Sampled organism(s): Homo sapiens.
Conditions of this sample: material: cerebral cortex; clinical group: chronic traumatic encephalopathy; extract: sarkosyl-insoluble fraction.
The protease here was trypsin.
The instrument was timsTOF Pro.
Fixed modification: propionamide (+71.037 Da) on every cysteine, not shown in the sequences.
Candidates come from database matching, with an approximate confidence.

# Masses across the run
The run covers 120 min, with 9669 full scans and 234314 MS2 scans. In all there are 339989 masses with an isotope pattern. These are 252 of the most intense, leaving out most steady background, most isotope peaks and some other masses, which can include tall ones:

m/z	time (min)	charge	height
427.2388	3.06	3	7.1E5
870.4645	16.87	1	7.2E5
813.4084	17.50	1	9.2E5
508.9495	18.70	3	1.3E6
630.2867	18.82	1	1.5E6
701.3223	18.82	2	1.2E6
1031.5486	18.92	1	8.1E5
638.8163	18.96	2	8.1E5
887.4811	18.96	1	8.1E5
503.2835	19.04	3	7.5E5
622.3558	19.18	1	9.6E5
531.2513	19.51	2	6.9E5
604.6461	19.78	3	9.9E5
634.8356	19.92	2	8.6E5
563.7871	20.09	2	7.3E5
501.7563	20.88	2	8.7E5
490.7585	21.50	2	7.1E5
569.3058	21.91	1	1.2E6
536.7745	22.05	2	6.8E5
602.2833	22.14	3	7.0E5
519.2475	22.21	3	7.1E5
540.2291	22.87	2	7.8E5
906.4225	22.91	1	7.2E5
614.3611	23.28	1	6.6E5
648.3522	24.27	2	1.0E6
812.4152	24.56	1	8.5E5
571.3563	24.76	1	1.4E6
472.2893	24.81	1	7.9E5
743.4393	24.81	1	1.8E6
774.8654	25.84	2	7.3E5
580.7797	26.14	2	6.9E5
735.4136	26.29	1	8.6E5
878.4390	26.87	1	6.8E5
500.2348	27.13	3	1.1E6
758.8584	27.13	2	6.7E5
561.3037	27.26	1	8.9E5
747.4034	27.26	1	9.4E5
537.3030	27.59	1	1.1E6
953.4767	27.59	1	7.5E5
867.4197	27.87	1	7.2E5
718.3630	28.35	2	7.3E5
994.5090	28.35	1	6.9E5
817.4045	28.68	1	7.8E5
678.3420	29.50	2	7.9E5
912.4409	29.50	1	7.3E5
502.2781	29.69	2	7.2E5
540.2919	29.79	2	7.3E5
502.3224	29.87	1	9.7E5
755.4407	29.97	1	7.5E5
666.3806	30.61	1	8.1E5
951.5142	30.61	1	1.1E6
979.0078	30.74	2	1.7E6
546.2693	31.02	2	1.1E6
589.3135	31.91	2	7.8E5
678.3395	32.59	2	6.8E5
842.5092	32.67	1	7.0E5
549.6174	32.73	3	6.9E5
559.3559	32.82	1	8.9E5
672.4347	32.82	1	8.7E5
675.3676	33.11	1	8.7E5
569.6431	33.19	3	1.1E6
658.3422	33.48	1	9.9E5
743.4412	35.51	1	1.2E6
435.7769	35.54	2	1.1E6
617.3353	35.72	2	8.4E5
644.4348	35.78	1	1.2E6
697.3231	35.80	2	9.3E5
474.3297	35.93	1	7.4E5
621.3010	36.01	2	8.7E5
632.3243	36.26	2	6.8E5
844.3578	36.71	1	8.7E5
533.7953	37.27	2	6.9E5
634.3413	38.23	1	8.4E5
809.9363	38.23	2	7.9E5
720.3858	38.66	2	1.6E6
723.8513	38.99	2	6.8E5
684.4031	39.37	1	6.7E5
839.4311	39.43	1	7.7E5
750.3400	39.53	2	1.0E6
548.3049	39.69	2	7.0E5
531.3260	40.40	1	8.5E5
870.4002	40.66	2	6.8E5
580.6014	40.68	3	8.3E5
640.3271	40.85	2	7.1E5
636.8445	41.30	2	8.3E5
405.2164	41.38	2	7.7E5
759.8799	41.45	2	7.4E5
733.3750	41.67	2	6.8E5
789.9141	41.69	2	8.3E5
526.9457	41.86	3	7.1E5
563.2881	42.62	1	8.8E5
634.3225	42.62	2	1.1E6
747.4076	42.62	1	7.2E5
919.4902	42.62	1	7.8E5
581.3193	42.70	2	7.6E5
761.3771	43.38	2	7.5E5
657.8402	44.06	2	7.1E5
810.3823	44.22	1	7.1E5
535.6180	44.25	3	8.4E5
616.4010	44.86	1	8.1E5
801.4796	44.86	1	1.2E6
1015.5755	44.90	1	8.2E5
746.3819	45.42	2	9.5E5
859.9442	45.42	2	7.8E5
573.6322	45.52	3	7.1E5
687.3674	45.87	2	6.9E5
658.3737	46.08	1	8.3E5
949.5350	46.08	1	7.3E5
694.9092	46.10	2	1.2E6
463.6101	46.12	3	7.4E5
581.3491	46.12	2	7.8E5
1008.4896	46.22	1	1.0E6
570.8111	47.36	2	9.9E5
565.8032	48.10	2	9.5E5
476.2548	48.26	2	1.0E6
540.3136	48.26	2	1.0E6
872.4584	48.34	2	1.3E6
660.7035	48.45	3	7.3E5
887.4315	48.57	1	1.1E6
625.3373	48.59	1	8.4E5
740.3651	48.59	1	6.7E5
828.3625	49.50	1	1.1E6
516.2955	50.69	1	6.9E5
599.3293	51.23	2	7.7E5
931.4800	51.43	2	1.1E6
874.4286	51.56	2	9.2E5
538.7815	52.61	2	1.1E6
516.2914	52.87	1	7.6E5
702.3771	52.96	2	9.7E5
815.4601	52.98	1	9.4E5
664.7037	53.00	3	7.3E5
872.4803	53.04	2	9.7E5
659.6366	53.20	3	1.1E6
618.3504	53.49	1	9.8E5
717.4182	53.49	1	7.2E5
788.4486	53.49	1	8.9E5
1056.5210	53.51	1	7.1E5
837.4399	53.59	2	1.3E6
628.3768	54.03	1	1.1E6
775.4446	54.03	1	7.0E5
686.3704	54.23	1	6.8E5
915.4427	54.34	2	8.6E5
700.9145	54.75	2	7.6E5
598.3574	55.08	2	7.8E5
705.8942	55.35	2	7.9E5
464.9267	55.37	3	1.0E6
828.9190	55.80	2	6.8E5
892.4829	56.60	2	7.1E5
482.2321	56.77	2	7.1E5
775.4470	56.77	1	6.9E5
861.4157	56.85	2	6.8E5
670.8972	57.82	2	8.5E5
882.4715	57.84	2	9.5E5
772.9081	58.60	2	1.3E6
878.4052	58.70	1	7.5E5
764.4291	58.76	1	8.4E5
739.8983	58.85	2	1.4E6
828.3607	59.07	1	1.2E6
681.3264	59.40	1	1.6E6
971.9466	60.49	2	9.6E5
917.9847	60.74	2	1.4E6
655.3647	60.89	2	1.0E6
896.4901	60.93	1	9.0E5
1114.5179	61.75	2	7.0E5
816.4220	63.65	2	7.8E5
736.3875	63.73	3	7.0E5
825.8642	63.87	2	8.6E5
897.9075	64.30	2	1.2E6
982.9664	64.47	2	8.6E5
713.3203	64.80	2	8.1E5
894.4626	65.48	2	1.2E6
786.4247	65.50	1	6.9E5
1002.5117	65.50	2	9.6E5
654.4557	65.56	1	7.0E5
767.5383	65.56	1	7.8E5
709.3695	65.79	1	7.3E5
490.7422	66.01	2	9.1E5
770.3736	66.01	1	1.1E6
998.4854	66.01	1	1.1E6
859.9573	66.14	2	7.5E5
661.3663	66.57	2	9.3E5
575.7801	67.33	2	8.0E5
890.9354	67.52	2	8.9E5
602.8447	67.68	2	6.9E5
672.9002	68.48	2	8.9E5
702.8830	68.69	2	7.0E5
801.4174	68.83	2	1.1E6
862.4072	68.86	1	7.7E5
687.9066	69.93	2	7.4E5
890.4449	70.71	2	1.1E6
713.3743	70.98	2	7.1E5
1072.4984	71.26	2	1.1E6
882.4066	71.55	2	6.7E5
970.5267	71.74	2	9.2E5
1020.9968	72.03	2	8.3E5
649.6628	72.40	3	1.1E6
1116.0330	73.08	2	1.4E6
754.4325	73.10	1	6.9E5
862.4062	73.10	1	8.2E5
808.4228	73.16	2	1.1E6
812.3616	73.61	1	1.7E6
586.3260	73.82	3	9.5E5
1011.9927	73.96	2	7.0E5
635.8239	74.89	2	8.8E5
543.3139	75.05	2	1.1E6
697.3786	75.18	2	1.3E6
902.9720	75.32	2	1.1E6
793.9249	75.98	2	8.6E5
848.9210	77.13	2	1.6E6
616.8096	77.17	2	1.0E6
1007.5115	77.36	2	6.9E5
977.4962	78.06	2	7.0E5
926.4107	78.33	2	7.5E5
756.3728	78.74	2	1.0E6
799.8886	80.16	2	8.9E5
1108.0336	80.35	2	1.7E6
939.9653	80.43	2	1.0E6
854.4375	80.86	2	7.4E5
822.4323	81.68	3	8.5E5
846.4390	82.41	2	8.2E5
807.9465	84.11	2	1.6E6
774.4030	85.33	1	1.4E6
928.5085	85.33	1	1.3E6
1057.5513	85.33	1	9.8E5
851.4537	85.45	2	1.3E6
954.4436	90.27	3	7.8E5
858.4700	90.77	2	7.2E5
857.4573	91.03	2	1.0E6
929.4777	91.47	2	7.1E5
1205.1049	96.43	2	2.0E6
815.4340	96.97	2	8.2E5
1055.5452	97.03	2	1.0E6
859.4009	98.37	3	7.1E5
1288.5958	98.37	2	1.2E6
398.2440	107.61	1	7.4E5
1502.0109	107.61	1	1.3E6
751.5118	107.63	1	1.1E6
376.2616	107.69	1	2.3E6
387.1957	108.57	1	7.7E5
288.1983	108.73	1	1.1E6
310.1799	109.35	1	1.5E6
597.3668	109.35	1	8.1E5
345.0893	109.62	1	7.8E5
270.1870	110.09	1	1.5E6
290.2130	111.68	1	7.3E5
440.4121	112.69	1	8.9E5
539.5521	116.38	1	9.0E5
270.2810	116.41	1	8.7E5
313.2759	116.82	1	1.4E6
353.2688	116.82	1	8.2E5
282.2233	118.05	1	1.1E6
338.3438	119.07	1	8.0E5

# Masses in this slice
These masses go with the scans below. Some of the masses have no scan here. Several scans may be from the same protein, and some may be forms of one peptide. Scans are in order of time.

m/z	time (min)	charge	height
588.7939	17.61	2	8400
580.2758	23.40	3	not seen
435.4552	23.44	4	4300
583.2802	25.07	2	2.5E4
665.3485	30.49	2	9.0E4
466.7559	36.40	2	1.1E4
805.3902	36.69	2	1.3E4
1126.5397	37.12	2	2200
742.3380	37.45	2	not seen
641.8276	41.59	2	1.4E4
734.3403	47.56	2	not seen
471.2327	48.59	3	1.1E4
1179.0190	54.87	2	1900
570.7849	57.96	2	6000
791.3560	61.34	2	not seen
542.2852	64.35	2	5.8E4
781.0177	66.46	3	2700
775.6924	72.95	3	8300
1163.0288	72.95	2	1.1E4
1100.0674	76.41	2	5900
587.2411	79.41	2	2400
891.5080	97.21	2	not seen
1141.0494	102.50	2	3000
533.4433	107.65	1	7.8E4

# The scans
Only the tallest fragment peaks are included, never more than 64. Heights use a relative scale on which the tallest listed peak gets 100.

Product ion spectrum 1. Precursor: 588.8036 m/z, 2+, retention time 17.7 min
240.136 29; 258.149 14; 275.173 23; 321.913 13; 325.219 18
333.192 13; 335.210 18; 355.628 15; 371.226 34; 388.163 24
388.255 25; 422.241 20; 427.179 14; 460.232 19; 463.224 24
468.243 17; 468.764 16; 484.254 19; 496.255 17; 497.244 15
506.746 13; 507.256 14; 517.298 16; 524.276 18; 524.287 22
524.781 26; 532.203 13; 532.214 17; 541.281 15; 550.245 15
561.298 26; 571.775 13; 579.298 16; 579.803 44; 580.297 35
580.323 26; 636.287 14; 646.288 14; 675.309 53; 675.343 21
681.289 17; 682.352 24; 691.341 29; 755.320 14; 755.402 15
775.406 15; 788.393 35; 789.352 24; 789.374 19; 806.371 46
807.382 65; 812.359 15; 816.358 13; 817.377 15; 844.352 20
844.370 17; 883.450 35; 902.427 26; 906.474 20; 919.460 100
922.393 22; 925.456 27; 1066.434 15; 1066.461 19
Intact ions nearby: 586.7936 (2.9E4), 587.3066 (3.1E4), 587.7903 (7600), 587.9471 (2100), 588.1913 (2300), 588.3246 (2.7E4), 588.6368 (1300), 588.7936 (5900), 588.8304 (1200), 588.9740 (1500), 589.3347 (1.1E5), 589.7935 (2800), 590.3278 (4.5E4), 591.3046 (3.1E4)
Ion assignments: 275.173 -> y2+, 388.255 -> y3+, 517.298 -> y4+, 691.341 -> y5+, 806.371 -> y6+, 919.460 -> y7+, 460.232 -> y7++, 524.276 -> y8++, 258.149 -> b2+, 371.226 -> b3+, 789.352 -> b6+, 902.427 -> b7+, 240.136 -> b2-H2O+, 468.243 -> b4-H2O+, 506.746 -> b8-H2O++, 579.803 -> precursor-H2O++, 580.297 -> precursor-NH3++
Proposed peptides:
1. EKLDCELQK - high

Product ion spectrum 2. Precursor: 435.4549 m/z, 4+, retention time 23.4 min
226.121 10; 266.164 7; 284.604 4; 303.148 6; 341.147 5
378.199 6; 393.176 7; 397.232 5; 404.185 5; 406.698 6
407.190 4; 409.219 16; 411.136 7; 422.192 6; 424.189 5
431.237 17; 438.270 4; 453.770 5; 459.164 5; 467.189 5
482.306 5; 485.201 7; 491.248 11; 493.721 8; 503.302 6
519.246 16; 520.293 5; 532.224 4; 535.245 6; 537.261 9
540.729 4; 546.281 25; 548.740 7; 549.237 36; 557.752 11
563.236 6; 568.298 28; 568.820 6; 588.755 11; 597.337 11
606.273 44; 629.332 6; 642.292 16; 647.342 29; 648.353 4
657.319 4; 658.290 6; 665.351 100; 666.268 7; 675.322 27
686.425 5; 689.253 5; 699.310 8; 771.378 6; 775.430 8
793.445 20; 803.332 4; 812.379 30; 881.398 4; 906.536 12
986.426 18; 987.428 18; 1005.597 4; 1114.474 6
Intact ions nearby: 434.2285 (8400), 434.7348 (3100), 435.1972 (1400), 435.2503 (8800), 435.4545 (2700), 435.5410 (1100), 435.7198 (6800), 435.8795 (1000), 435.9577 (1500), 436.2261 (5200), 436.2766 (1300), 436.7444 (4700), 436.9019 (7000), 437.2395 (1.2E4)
Ion assignments: 409.219 -> y3+, 546.281 -> y4+, 675.322 -> y5+, 812.379 -> y6+, 406.698 -> y6++, 986.426 -> y7+, 493.721 -> y7++, 1114.474 -> y8+, 557.752 -> y8++, 606.273 -> y9++, 699.310 -> y11++, 657.319 -> y5-H2O+, 658.290 -> y5-NH3+, 485.201 -> y7-NH3++, 548.740 -> y8-H2O++, 549.237 -> y8-NH3++, 588.755 -> b10-NH3++, 666.268 -> internal-PQCHE, 803.332 -> internal-PQCHEH, 987.428 -> y7+ isotope
Proposed peptides:
1. LVEDAPQCHEHFSR - high

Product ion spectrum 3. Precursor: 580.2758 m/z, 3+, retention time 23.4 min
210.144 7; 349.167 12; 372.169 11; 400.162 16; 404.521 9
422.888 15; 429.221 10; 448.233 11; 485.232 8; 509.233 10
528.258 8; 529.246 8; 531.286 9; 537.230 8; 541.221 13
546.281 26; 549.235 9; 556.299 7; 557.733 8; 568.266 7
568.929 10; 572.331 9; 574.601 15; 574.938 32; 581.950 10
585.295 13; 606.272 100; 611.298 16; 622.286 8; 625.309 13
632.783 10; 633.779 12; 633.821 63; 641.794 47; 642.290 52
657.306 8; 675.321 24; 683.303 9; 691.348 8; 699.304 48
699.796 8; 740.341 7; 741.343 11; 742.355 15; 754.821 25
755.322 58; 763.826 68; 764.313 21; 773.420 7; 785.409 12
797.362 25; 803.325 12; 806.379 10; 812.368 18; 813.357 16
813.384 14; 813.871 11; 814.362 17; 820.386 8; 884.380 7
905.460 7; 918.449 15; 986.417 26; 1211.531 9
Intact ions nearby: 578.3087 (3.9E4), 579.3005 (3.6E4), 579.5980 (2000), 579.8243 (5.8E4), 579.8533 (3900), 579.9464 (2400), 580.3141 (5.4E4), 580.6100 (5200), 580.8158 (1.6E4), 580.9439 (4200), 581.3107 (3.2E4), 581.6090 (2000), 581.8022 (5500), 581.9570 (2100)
Same neutral mass as scan 2, at another charge and at about the same time. Recurring here: that scan's y4+, y5+, y6+, y7+, y9++ and y11++.
Ion assignments: 546.281 -> y4+, 675.321 -> y5+, 812.368 -> y6+, 986.417 -> y7+, 1211.531 -> y9+, 606.272 -> y9++, 641.794 -> y10++, 699.304 -> y11++, 763.826 -> y12++, 813.357 -> y13++, 528.258 -> b5+, 625.309 -> b6+, 529.246 -> y4-NH3+, 657.306 -> y5-H2O+, 549.235 -> y8-NH3++, 632.783 -> y10-H2O++, 754.821 -> y12-H2O++, 755.322 -> y12-NH3++, 574.601 -> precursor-NH3+++, 400.162 -> internal-PQC, 803.325 -> internal-PQCHEH
Proposed peptides:
1. LVEDAPQCHEHFSR - high

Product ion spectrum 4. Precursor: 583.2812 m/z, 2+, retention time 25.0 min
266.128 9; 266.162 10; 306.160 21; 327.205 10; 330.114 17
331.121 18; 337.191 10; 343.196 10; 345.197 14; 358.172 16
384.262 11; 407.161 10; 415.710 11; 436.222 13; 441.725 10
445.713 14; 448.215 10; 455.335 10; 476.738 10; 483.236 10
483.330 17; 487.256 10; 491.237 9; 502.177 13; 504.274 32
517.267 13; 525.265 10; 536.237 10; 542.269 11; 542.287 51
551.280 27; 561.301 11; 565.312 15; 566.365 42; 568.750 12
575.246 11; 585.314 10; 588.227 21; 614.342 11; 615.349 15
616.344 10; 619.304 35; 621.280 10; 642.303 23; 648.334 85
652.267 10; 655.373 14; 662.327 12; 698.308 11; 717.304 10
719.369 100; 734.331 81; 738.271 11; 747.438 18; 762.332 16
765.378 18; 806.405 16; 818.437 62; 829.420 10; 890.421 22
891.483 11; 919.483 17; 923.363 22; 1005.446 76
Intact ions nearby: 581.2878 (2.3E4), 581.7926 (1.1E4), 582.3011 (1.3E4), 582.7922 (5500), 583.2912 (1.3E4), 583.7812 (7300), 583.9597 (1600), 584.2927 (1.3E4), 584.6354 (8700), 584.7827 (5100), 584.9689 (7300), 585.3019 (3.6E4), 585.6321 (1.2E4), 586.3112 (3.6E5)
Ion assignments: 448.215 -> y4+, 561.301 -> y5+, 648.334 -> y6+, 719.369 -> y7+, 818.437 -> y8+, 483.236 -> y9++, 330.114 -> b3-H2O+, 551.280 -> precursor-CH4SO++
Proposed peptides:
1. EAM(ox)VASLGDTR - high

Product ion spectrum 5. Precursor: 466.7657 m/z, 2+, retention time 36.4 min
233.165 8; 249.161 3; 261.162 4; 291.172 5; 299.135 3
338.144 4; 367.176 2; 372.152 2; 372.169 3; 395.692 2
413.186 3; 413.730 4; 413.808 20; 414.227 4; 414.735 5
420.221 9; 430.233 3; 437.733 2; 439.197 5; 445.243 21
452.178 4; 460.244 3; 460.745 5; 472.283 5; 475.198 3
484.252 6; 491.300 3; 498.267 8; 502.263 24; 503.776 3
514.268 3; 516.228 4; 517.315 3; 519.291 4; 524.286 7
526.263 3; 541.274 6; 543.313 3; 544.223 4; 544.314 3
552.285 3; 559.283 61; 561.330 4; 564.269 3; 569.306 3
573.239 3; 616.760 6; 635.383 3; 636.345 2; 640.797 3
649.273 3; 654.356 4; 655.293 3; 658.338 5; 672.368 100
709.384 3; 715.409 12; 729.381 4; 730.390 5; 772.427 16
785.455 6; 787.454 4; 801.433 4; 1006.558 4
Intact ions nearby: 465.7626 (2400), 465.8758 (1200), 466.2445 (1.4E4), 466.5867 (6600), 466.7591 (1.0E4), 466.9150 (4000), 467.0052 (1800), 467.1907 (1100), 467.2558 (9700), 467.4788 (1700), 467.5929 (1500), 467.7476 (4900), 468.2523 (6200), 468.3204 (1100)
Ion assignments: 291.172 -> y3+, 445.243 -> y5+, 502.263 -> y6+, 559.283 -> y7+, 672.368 -> y8+, 785.455 -> y9+, 261.162 -> b2+, 729.381 -> b8+, 484.252 -> y6-H2O+, 541.274 -> y7-H2O+, 654.356 -> y8-H2O+, 233.165 -> a2+, 299.135 -> internal-GPGS
Proposed peptides:
1. FIIGGPGSGK - high

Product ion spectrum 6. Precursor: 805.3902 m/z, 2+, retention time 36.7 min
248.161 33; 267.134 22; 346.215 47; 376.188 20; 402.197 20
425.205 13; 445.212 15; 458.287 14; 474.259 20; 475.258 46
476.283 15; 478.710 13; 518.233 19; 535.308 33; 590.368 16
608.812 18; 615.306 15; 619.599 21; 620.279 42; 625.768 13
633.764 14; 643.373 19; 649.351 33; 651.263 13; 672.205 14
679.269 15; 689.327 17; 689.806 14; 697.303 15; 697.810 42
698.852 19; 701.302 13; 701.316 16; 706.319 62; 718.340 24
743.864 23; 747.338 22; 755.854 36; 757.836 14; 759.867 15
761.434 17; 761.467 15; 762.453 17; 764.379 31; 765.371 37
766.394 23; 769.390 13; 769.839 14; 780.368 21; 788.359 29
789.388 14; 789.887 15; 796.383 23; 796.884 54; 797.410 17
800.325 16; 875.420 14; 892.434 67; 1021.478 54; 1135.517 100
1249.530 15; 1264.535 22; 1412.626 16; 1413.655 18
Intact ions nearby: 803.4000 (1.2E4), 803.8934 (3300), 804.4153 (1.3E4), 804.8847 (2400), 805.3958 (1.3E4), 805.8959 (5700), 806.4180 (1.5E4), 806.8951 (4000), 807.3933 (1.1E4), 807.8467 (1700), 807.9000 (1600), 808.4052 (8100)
Ion assignments: 248.161 -> y2+, 535.308 -> y5+, 649.351 -> y6+, 764.379 -> y7+, 892.434 -> y8+, 1021.478 -> y9+, 1135.517 -> y10+, 706.319 -> y12++, 755.854 -> y13++, 346.215 -> b3+, 475.258 -> b4+, 718.340 -> b6+, 1249.530 -> b11+, 697.810 -> y12-NH3++, 701.316 -> b6-NH3+, 796.383 -> precursor-H2O++, 376.188 -> internal-VFE, 402.197 -> internal-NSSL
Proposed peptides:
1. VVFENEQDNSSLTK - high

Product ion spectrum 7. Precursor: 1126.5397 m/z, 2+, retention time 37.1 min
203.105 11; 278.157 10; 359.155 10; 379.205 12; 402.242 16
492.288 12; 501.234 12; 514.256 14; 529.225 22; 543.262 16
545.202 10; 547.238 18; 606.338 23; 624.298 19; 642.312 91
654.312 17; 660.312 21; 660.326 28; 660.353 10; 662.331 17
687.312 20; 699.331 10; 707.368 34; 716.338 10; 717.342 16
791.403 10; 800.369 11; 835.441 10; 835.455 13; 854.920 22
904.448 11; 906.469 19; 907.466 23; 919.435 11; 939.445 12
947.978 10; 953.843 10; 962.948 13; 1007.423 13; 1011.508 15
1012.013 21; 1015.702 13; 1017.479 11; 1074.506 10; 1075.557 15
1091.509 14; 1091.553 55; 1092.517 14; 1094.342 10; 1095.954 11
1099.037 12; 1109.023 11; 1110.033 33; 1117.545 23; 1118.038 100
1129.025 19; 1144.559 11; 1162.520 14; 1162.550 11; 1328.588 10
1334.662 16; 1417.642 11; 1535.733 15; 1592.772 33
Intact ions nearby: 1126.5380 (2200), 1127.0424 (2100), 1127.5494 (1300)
Ion assignments: 278.157 -> y2+, 379.205 -> y3+, 492.288 -> y4+, 606.338 -> y5+, 707.368 -> y6+, 835.441 -> y7+, 906.469 -> y8+, 1091.553 -> y10+, 1535.733 -> y14+, 1592.772 -> y15+, 1011.508 -> y19++, 359.155 -> b3+, 547.238 -> b5+, 660.326 -> b6+, 717.342 -> b7+, 919.435 -> b9+, 1417.642 -> b14+, 1074.506 -> y10-NH3+, 529.225 -> b5-H2O+, 642.312 -> b6-H2O+, 699.331 -> b7-H2O+, 800.369 -> b8-H2O+, 1328.588 -> b13-H2O+, 203.105 -> a2+, 1117.545 -> precursor-H2O++, 1118.038 -> precursor-NH3++, 1012.013 -> y19++ isotope
Proposed peptides:
1. TEQSTIGTTNQGQAQTNLTMK - high

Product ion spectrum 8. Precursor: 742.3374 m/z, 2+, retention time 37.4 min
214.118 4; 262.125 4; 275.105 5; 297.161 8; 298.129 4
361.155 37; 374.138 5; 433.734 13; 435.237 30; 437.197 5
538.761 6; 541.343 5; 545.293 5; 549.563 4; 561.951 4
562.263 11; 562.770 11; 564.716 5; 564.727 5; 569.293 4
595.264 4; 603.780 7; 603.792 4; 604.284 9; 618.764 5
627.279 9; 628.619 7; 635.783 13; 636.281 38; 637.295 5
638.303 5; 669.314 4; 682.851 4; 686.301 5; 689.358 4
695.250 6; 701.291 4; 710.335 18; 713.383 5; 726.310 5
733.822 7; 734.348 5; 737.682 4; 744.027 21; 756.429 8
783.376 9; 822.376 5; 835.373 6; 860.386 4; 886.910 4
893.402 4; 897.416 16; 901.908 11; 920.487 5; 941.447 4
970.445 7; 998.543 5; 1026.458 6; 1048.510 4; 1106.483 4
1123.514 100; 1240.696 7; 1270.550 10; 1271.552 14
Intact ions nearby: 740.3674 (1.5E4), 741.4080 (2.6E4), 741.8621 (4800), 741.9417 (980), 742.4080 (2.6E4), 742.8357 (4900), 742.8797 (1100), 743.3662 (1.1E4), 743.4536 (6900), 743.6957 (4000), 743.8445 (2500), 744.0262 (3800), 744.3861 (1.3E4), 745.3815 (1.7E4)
Ion assignments: 435.237 -> y3+, 783.376 -> y6+, 897.416 -> y7+, 1026.458 -> y8+, 1123.514 -> y9+, 562.263 -> y9++, 1270.550 -> y10+, 635.783 -> y10++, 214.118 -> b2+, 361.155 -> b3+, 701.291 -> b6+, 1106.483 -> y9-NH3+, 603.780 -> y10-CH4SO++, 637.295 -> b6-CH4SO+, 710.335 -> precursor-CH4SO++, 733.822 -> precursor-NH3++, 374.138 -> internal-M(ox)PE, 562.770 -> y9++ isotope, 604.284 -> y10-CH4SO++ isotope, 1271.552 -> y10+ isotope
Proposed peptides:
1. NVM(ox)PENSNFPYR - high

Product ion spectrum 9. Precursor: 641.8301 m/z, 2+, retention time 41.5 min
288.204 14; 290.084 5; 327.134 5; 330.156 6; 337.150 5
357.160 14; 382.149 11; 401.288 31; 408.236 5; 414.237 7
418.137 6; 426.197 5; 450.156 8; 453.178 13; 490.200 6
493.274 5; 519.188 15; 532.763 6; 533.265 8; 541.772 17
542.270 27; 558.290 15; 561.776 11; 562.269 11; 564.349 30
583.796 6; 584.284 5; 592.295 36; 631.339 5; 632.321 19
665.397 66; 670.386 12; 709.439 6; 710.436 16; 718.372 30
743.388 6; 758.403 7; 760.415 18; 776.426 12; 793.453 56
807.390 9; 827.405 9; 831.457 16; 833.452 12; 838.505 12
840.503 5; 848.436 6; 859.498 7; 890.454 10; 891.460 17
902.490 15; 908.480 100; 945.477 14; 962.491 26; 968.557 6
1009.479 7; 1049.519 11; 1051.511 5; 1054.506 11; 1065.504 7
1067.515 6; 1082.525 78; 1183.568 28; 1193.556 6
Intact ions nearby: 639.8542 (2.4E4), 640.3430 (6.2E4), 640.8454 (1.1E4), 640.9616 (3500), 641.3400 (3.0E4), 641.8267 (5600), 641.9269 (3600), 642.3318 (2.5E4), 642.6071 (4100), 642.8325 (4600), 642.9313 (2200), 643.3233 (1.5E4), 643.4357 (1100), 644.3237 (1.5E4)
Ion assignments: 288.204 -> y2+, 401.288 -> y3+, 564.349 -> y4+, 665.397 -> y5+, 793.453 -> y6+, 908.480 -> y7+, 1082.525 -> y8+, 541.772 -> y8++, 1183.568 -> y9+, 592.295 -> y9++, 490.200 -> b4+, 776.426 -> y6-NH3+, 891.460 -> y7-NH3+, 1065.504 -> y8-NH3+, 532.763 -> y8-H2O++, 533.265 -> y8-NH3++, 357.160 -> b3-H2O+, 418.137 -> internal-CDQ, 519.188 -> internal-TCDQ
Proposed peptides:
1. VTCDQTYLLR - high

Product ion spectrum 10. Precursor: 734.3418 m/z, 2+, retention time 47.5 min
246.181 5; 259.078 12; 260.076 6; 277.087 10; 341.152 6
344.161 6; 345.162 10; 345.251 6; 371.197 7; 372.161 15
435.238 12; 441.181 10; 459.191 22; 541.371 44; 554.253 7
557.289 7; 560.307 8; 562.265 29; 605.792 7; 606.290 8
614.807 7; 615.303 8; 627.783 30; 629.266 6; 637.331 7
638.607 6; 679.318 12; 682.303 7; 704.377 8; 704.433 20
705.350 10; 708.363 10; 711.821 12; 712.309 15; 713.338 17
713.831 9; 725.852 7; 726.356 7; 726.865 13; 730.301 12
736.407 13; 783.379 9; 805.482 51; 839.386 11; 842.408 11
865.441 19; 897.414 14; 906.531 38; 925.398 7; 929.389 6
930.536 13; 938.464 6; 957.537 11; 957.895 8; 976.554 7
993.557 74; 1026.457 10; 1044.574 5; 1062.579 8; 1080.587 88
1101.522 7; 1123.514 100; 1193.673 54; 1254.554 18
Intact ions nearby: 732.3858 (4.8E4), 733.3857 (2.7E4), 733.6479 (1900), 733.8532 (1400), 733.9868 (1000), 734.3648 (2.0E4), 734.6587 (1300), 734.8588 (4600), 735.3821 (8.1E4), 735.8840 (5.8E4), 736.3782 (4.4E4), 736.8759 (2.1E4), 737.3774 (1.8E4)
Compared with scan 8, the neutral mass is about 15.99 Da lighter. Shared peaks include that scan's y3+, y6+, y7+, y8+, y9+ and y9++. Shifted by that mass, divided by the ion's charge: that scan's b3+ to 345.162, y10+ to 1254.554, y10++ to 627.783.
Ion assignments: 435.238 -> y3+, 783.379 -> y6+, 897.414 -> y7+, 1026.457 -> y8+, 1123.514 -> y9+, 562.265 -> y9++, 1254.554 -> y10+, 627.783 -> y10++, 345.162 -> b3+, 679.318 -> y5-NH3+
Proposed peptides:
1. NVMPENSNFPYR - high

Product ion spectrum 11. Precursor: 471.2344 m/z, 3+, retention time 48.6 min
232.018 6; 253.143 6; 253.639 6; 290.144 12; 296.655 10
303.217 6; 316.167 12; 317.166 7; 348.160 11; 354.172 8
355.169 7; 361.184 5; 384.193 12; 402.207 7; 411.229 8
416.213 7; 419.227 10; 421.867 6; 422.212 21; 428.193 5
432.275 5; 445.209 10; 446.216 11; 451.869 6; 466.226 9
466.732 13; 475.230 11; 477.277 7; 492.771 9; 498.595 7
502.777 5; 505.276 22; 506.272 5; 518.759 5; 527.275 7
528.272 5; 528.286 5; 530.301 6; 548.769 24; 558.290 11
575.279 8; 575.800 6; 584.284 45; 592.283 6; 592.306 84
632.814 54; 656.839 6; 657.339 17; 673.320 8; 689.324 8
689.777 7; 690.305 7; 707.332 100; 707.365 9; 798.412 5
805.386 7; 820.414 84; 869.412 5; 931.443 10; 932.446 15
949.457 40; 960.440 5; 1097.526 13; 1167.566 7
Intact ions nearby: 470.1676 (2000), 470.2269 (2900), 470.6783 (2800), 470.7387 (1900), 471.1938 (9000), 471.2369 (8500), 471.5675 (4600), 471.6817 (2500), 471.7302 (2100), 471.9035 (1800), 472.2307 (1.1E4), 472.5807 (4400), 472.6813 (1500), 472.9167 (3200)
Ion assignments: 290.144 -> y2+, 505.276 -> y4+, 253.143 -> y4++, 592.306 -> y5+, 296.655 -> y5++, 707.332 -> y6+, 354.172 -> y6++, 820.414 -> y7+, 949.457 -> y8+, 475.230 -> y8++, 548.769 -> y9++, 1167.566 -> y10+, 584.284 -> y10++, 632.814 -> y11++, 422.212 -> y11+++, 316.167 -> b3+, 592.283 -> b5+, 575.279 -> y5-NH3+, 689.324 -> y6-H2O+, 690.305 -> y6-NH3+, 931.443 -> y8-H2O+, 932.446 -> y8-NH3+, 466.226 -> y8-H2O++, 445.209 -> internal-PAFE, 558.290 -> internal-PAFEL, 673.320 -> internal-PAFELD
Proposed peptides:
1. FPAFELDSSKRD - high

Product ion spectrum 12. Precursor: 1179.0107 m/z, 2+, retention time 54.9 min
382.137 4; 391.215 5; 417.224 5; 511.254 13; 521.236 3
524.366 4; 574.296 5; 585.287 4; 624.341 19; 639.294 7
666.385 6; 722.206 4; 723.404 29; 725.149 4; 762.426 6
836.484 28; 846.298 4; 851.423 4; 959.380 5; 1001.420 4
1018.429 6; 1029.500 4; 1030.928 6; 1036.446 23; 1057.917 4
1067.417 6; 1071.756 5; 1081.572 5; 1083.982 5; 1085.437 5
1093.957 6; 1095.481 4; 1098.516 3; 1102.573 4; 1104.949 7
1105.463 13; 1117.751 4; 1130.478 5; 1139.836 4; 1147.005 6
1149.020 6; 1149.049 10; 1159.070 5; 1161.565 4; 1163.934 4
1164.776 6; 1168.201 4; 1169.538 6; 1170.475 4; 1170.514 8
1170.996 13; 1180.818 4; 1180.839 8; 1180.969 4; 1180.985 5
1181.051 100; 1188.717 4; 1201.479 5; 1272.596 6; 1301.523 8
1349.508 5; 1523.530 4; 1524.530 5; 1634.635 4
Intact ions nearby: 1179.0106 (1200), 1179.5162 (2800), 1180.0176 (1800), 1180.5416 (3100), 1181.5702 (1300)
Ion assignments: 1085.437 -> y9+, 1634.635 -> y13+, 1036.446 -> y17++, 1093.957 -> y18++, 511.254 -> b5+, 624.341 -> b6+, 723.404 -> b7+, 836.484 -> b8+, 1272.596 -> b11+, 574.296 -> y5-CH4SO+, 1067.417 -> y9-H2O+, 1170.514 -> precursor-NH3++
Proposed peptides:
1. IGDPQLVICM(ox)DCSADTM(ox)TNR - fairly high

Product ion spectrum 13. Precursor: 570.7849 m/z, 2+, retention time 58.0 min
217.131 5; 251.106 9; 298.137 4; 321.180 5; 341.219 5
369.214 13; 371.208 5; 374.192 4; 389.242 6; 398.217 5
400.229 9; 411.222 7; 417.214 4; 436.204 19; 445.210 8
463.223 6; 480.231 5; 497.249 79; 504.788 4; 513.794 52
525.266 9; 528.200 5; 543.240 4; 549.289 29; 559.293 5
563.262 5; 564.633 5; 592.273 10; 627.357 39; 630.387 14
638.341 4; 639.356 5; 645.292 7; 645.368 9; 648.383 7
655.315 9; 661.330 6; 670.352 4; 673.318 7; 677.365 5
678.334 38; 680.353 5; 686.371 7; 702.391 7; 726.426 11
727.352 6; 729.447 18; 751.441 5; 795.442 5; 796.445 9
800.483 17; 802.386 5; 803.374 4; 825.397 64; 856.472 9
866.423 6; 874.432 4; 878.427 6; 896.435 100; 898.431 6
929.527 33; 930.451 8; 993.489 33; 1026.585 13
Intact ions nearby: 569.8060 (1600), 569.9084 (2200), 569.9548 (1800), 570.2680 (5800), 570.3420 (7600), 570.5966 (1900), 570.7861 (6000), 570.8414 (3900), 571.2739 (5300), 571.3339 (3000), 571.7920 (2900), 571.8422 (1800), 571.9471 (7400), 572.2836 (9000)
Compared with scan 11, this peptide measures about 271.13 Da lighter. Recurring here: scan 11's b5+. Shifted by that mass: that scan's y5+ to 321.180 (y3+ here), y6+ to 436.204 (y4+ here), y7+ to 549.289 (y5+ here), y8+ to 678.334 (y6+ here), y10+ to 896.435 (y8+ here).
Ion assignments: 321.180 -> y3+, 436.204 -> y4+, 549.289 -> y5+, 678.334 -> y6+, 825.397 -> y7+, 896.435 -> y8+, 993.489 -> y9+, 497.249 -> y9++, 592.273 -> b5+, 878.427 -> y8-H2O+, 802.386 -> b7-H2O+, 217.131 -> a2+, 445.210 -> internal-PAFE, 673.318 -> internal-PAFELD
Proposed peptides:
1. FPAFELDSSK - high
Probably mixed in: LPEAVQLIEK (2+, m/z 570.34): 389.242 -> y3+, 411.222 -> b4+, 630.387 -> y5+, 729.447 -> y6+, 751.441 -> b7+, 800.483 -> y7+, 929.527 -> y8+, 1026.585 -> y9+

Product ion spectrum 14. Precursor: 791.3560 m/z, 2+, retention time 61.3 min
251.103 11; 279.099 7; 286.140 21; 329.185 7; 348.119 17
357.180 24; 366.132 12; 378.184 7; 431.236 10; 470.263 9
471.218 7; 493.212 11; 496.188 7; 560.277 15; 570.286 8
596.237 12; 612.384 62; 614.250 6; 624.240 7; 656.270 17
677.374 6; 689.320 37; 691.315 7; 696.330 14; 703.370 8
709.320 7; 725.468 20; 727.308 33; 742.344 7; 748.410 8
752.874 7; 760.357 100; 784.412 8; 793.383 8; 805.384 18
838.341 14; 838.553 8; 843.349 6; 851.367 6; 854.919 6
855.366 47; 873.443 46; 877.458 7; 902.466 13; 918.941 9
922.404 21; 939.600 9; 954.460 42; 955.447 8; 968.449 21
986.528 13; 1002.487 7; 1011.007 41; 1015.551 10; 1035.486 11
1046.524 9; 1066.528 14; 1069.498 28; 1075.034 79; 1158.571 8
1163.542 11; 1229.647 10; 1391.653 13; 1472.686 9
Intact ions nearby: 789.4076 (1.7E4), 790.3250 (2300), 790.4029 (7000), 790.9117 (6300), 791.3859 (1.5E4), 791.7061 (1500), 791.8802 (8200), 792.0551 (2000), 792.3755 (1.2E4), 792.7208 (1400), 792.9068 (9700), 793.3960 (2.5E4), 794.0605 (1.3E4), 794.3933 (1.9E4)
Ion assignments: 378.184 -> y3+, 493.212 -> y4+, 656.270 -> y5+, 727.308 -> y6+, 855.366 -> y7+, 968.449 -> y8+, 1069.498 -> y9+, 279.099 -> b2+, 366.132 -> b3+, 614.250 -> b5+, 838.341 -> y7-NH3+, 348.119 -> b3-H2O+, 596.237 -> b5-H2O+, 709.320 -> b6-H2O+, 251.103 -> a2+
Proposed peptides:
1. DYSFTIQAYDCGK - high

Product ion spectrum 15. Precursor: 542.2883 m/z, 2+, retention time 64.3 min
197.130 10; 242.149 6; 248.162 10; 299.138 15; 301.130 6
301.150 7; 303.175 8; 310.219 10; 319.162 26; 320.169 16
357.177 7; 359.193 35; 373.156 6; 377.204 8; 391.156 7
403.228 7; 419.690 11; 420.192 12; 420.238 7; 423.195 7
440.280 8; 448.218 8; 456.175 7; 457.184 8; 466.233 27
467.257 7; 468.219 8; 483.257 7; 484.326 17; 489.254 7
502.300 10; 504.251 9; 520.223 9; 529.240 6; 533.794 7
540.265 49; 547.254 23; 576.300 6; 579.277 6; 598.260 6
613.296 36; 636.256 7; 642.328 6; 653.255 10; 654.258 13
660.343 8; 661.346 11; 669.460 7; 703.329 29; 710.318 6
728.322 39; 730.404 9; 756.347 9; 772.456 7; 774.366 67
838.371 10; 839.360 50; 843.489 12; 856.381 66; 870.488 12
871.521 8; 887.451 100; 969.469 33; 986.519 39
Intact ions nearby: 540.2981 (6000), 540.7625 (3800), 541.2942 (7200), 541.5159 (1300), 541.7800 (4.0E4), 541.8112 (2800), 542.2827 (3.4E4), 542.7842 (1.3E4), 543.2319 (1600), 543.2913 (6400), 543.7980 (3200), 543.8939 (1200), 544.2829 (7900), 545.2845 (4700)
Ion assignments: 248.162 -> y2+, 377.204 -> y3+, 540.265 -> y4+, 703.329 -> y5+, 774.366 -> y6+, 887.451 -> y7+, 986.519 -> y8+, 197.130 -> b2+, 359.193 -> y3-H2O+, 756.347 -> y6-H2O+, 456.175 -> internal-YYE
Proposed peptides:
1. PVIAYYETK - high

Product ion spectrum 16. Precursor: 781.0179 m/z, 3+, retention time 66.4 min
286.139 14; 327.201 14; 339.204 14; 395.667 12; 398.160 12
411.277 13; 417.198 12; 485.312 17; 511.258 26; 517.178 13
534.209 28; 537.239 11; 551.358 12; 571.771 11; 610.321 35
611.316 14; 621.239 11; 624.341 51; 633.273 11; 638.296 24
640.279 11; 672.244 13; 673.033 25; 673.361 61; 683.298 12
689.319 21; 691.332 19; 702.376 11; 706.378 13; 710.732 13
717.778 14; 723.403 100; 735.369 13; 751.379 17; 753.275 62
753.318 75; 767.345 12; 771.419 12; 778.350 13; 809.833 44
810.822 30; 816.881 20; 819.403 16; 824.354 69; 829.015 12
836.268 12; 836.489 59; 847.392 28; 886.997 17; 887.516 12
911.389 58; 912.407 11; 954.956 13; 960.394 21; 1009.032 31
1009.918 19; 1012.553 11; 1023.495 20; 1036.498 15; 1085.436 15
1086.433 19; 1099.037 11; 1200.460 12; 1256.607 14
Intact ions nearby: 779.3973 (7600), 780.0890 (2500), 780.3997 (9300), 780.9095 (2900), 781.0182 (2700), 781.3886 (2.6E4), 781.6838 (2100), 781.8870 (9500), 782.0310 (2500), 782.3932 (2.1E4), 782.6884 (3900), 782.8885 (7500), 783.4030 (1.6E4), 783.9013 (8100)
Against scan 12, this peptide measures about 15.97 Da lighter. Recurring here: that scan's b5+, b6+, b7+, b8+ and y9+. Moved by the same mass: that scan's b11+ to 1256.607.
Ion assignments: 537.239 -> y4+, 638.296 -> y5+, 753.318 -> y6+, 824.354 -> y7+, 911.389 -> y8+, 1085.436 -> y9+, 1200.460 -> y10+, 753.275 -> y12++, 809.833 -> y13++, 286.139 -> b3+, 511.258 -> b5+, 624.341 -> b6+, 723.403 -> b7+, 836.489 -> b8+, 1256.607 -> b11+, 689.319 -> y6-CH4SO+, 847.392 -> y8-CH4SO+, 534.209 -> y9-H2O++, 706.378 -> b7-NH3+, 339.204 -> internal-PQL, 551.358 -> internal-PQLVI, 1086.433 -> y9+ isotope
Proposed peptides:
1. IGDPQLVICMDCSADTM(ox)TNR - high

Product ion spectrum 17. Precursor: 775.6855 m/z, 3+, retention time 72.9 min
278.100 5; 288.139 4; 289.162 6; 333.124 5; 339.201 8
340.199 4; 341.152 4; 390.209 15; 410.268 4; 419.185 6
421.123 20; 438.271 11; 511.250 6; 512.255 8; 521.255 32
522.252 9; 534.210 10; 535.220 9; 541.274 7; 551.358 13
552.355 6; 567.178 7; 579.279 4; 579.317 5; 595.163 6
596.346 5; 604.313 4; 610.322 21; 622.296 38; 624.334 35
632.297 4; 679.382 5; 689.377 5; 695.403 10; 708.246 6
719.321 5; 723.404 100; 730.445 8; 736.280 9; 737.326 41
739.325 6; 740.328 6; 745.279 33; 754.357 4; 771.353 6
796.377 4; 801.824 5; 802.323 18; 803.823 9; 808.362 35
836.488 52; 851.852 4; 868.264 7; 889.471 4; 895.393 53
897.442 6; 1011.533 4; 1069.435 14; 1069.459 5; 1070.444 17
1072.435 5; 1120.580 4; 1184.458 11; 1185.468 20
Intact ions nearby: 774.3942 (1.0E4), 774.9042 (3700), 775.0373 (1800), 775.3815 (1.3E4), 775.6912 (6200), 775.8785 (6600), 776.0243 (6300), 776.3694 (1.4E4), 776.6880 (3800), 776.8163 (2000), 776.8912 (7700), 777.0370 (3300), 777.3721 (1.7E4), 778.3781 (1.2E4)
Against scan 16, the neutral mass is about 16.00 Da lighter. Recurring here: scan 16's b5+, b6+, b7+ and b8+. Moved by the same mass: scan 16's y4+ to 521.255, y5+ to 622.296, y6+ to 737.326, y7+ to 808.362, y8+ to 895.393.
Ion assignments: 289.162 -> y2+, 390.209 -> y3+, 521.255 -> y4+, 622.296 -> y5+, 737.326 -> y6+, 808.362 -> y7+, 895.393 -> y8+, 1069.435 -> y9+, 535.220 -> y9++, 1184.458 -> y10+, 745.279 -> y12++, 801.824 -> y13++, 511.250 -> b5+, 624.334 -> b6+, 723.404 -> b7+, 836.488 -> b8+, 719.321 -> y6-H2O+, 736.280 -> y12-H2O++, 1069.459 -> y18-NH3++, 695.403 -> a7+, 288.139 -> internal-IC, 333.124 -> internal-CSA, 339.201 -> internal-PQL, 421.123 -> internal-CMD, 438.271 -> internal-PQLV, 551.358 -> internal-PQLVI, 595.163 -> internal-CMDC, 1070.444 -> y9+ isotope
Proposed peptides:
1. IGDPQLVICMDCSADTMTNR - high

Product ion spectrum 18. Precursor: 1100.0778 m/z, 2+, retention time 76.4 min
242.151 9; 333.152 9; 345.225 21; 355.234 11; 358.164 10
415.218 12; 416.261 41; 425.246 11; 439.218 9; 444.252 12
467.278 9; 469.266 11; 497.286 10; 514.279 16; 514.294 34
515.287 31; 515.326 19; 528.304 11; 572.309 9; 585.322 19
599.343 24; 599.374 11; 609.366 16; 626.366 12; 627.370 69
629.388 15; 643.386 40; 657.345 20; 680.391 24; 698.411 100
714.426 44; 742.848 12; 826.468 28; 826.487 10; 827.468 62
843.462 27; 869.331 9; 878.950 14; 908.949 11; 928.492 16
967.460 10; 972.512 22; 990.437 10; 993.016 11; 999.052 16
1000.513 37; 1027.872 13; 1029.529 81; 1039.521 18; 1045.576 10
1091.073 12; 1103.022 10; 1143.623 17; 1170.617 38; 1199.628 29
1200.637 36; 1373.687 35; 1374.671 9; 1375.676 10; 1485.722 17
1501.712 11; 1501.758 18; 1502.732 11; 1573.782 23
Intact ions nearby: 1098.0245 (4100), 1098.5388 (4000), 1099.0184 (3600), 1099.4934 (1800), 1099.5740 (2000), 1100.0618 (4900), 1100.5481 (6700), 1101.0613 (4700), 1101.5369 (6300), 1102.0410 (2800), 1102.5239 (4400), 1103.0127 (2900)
Ion assignments: 345.225 -> y3+, 416.261 -> y4+, 515.326 -> y5+, 643.386 -> y6+, 714.426 -> y7+, 843.462 -> y8+, 972.512 -> y9+, 1029.529 -> y10+, 1199.628 -> y12+, 1373.687 -> y13+, 1501.758 -> y14+, 878.950 -> y17++, 928.492 -> y18++, 993.016 -> y19++, 514.294 -> b5+, 627.370 -> b6+, 698.411 -> b7+, 826.468 -> b8+, 1000.513 -> b9+, 1170.617 -> b11+, 1485.722 -> b14+, 626.366 -> y6-NH3+, 425.246 -> b4-H2O+, 609.366 -> b6-H2O+, 680.391 -> b7-H2O+, 1039.521 -> b10-H2O+, 599.374 -> a6+, 1091.073 -> precursor-H2O++, 242.151 -> internal-VAA, 355.234 -> internal-VALA, 1200.637 -> y12+ isotope
Proposed peptides:
1. TLEVALAQCGLGEEAQVAAVR - high

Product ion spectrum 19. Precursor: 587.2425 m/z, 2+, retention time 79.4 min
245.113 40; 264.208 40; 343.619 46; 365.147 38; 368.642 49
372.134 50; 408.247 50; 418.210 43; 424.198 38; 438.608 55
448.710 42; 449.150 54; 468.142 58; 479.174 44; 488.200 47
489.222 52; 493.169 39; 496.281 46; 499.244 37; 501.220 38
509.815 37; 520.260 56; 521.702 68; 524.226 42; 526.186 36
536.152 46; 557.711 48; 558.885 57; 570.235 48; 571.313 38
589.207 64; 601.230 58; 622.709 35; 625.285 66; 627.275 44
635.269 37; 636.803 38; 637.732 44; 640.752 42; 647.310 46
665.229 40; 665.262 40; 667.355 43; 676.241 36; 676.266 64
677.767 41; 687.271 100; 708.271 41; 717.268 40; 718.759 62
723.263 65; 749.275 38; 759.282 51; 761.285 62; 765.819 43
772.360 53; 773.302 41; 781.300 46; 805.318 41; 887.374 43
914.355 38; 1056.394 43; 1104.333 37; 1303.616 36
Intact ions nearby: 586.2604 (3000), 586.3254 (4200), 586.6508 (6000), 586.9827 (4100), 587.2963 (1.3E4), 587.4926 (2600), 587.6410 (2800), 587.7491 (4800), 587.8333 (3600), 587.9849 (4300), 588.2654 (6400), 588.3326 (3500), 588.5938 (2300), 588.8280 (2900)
Ion assignments: none made
Proposed peptides: no reliable match

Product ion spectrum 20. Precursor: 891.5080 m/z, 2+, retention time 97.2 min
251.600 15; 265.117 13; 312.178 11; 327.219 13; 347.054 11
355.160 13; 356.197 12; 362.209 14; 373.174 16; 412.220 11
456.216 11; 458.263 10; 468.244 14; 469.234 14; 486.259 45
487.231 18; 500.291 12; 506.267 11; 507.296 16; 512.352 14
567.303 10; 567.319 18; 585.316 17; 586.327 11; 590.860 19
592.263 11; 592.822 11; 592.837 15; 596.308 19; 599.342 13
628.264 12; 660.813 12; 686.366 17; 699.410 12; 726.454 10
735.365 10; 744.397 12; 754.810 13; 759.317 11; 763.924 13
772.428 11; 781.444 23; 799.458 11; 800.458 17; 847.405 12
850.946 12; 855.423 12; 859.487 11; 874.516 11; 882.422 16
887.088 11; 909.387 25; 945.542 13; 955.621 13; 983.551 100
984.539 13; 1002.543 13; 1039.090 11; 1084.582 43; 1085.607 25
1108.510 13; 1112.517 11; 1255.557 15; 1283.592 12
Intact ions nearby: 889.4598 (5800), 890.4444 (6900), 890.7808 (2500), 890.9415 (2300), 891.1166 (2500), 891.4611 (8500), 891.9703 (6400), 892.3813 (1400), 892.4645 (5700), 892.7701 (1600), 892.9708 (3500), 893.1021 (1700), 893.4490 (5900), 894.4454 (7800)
Ion assignments: 983.551 -> y9+, 1084.582 -> y10+, 599.342 -> y11++, 373.174 -> b4+, 486.259 -> b5+, 585.316 -> b6+, 799.458 -> b8+, 355.160 -> b4-H2O+, 468.244 -> b5-H2O+, 567.319 -> b6-H2O+, 781.444 -> b8-H2O+, 458.263 -> a5+
Proposed peptides:
1. GTVDIVLTPLVAEALDR - fairly high

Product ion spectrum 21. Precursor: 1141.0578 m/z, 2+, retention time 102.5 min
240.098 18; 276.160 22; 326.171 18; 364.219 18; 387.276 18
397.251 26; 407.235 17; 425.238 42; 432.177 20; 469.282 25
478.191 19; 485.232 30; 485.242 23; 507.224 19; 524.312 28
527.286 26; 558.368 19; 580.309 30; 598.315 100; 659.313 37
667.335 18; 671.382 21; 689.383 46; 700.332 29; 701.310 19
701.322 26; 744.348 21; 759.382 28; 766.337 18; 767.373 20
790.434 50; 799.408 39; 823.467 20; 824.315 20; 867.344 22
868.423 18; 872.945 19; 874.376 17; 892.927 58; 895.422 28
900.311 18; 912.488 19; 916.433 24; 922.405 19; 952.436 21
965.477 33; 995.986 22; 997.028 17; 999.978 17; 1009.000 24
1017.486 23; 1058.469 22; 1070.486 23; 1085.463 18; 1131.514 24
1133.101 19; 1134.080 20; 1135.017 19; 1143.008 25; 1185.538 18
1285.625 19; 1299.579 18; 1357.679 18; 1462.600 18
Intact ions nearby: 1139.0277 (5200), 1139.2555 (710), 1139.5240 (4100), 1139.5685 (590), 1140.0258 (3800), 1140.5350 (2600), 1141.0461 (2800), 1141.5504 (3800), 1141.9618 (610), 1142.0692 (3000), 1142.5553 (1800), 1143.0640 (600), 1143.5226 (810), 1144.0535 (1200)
Ion assignments: 364.219 -> y3+, 689.383 -> y6+, 790.434 -> y7+, 485.232 -> b5+, 598.315 -> b6+, 580.309 -> b6-H2O+, 667.335 -> b7-H2O+, 1058.469 -> b10-H2O+, 326.171 -> internal-PDL, 425.238 -> internal-PDLV
Proposed peptides:
1. DVAQALSFEDQICTPDLVVF - fairly high

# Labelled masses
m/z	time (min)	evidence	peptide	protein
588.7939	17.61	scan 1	EKLDCELQK	CLSTN1
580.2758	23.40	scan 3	LVEDAPQCHEHFSR	CARNS1
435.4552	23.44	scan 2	LVEDAPQCHEHFSR	CARNS1
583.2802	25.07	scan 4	EAM(ox)VASLGDTR	AK5
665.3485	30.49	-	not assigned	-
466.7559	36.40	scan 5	FIIGGPGSGK	AK5
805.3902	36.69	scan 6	VVFENEQDNSSLTK	BLTP1
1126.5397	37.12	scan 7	TEQSTIGTTNQGQAQTNLTMK	BLTP1
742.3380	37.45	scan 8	NVM(ox)PENSNFPYR	AK5
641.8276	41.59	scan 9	VTCDQTYLLR	LANCL2
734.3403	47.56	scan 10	NVMPENSNFPYR	AK5
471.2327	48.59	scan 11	FPAFELDSSKRD	LANCL2
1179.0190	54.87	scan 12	IGDPQLVICM(ox)DCSADTM(ox)TNR	AK5
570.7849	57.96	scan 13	FPAFELDSSK	LANCL2
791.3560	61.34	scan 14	DYSFTIQAYDCGK	CLSTN1
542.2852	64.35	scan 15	PVIAYYETK	AK5
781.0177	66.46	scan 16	IGDPQLVICMDCSADTM(ox)TNR	AK5
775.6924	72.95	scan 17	IGDPQLVICMDCSADTMTNR	AK5
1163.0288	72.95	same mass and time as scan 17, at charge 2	IGDPQLVICMDCSADTMTNR	AK5
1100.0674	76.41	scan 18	TLEVALAQCGLGEEAQVAAVR	CARNS1
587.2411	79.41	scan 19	not assigned	-
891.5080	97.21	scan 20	GTVDIVLTPLVAEALDR	BLTP1
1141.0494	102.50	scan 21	DVAQALSFEDQICTPDLVVF	AK5
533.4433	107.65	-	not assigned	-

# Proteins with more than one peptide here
- Scans 1 and 14: 2 peptides of Calsyntenin-1 (CLSTN1, O94985). These scans cover residues 114-135 of its 981 residues.
- Scans 2, 3 and 18: 2 peptides of Carnosine synthase 1 (CARNS1, A5YM72). These scans cover residues 269-289 and 564-577 of its 827 residues.
- Scans 4, 5, 8, 10, 12, 15, 16, 17 and 21: 6 peptides of Adenylate kinase isoenzyme 5 (AK5, Q9Y6K8). These scans cover residues 82-93, 223-242, 380-389, 446-456, 477-496 and 527-535 of its 562 residues.
- Scans 6, 7 and 20: 3 peptides of Bridge-like lipid transfer protein family member 1 (BLTP1, Q2LD37). These scans cover residues 1623-1639, 1691-1711 and 2745-2758 of its 5005 residues.
- Scans 9, 11 and 13: 3 peptides of LanC-like protein 2 (LANCL2, Q9NS86). These scans cover residues 119-128 and 439-450 of its 450 residues.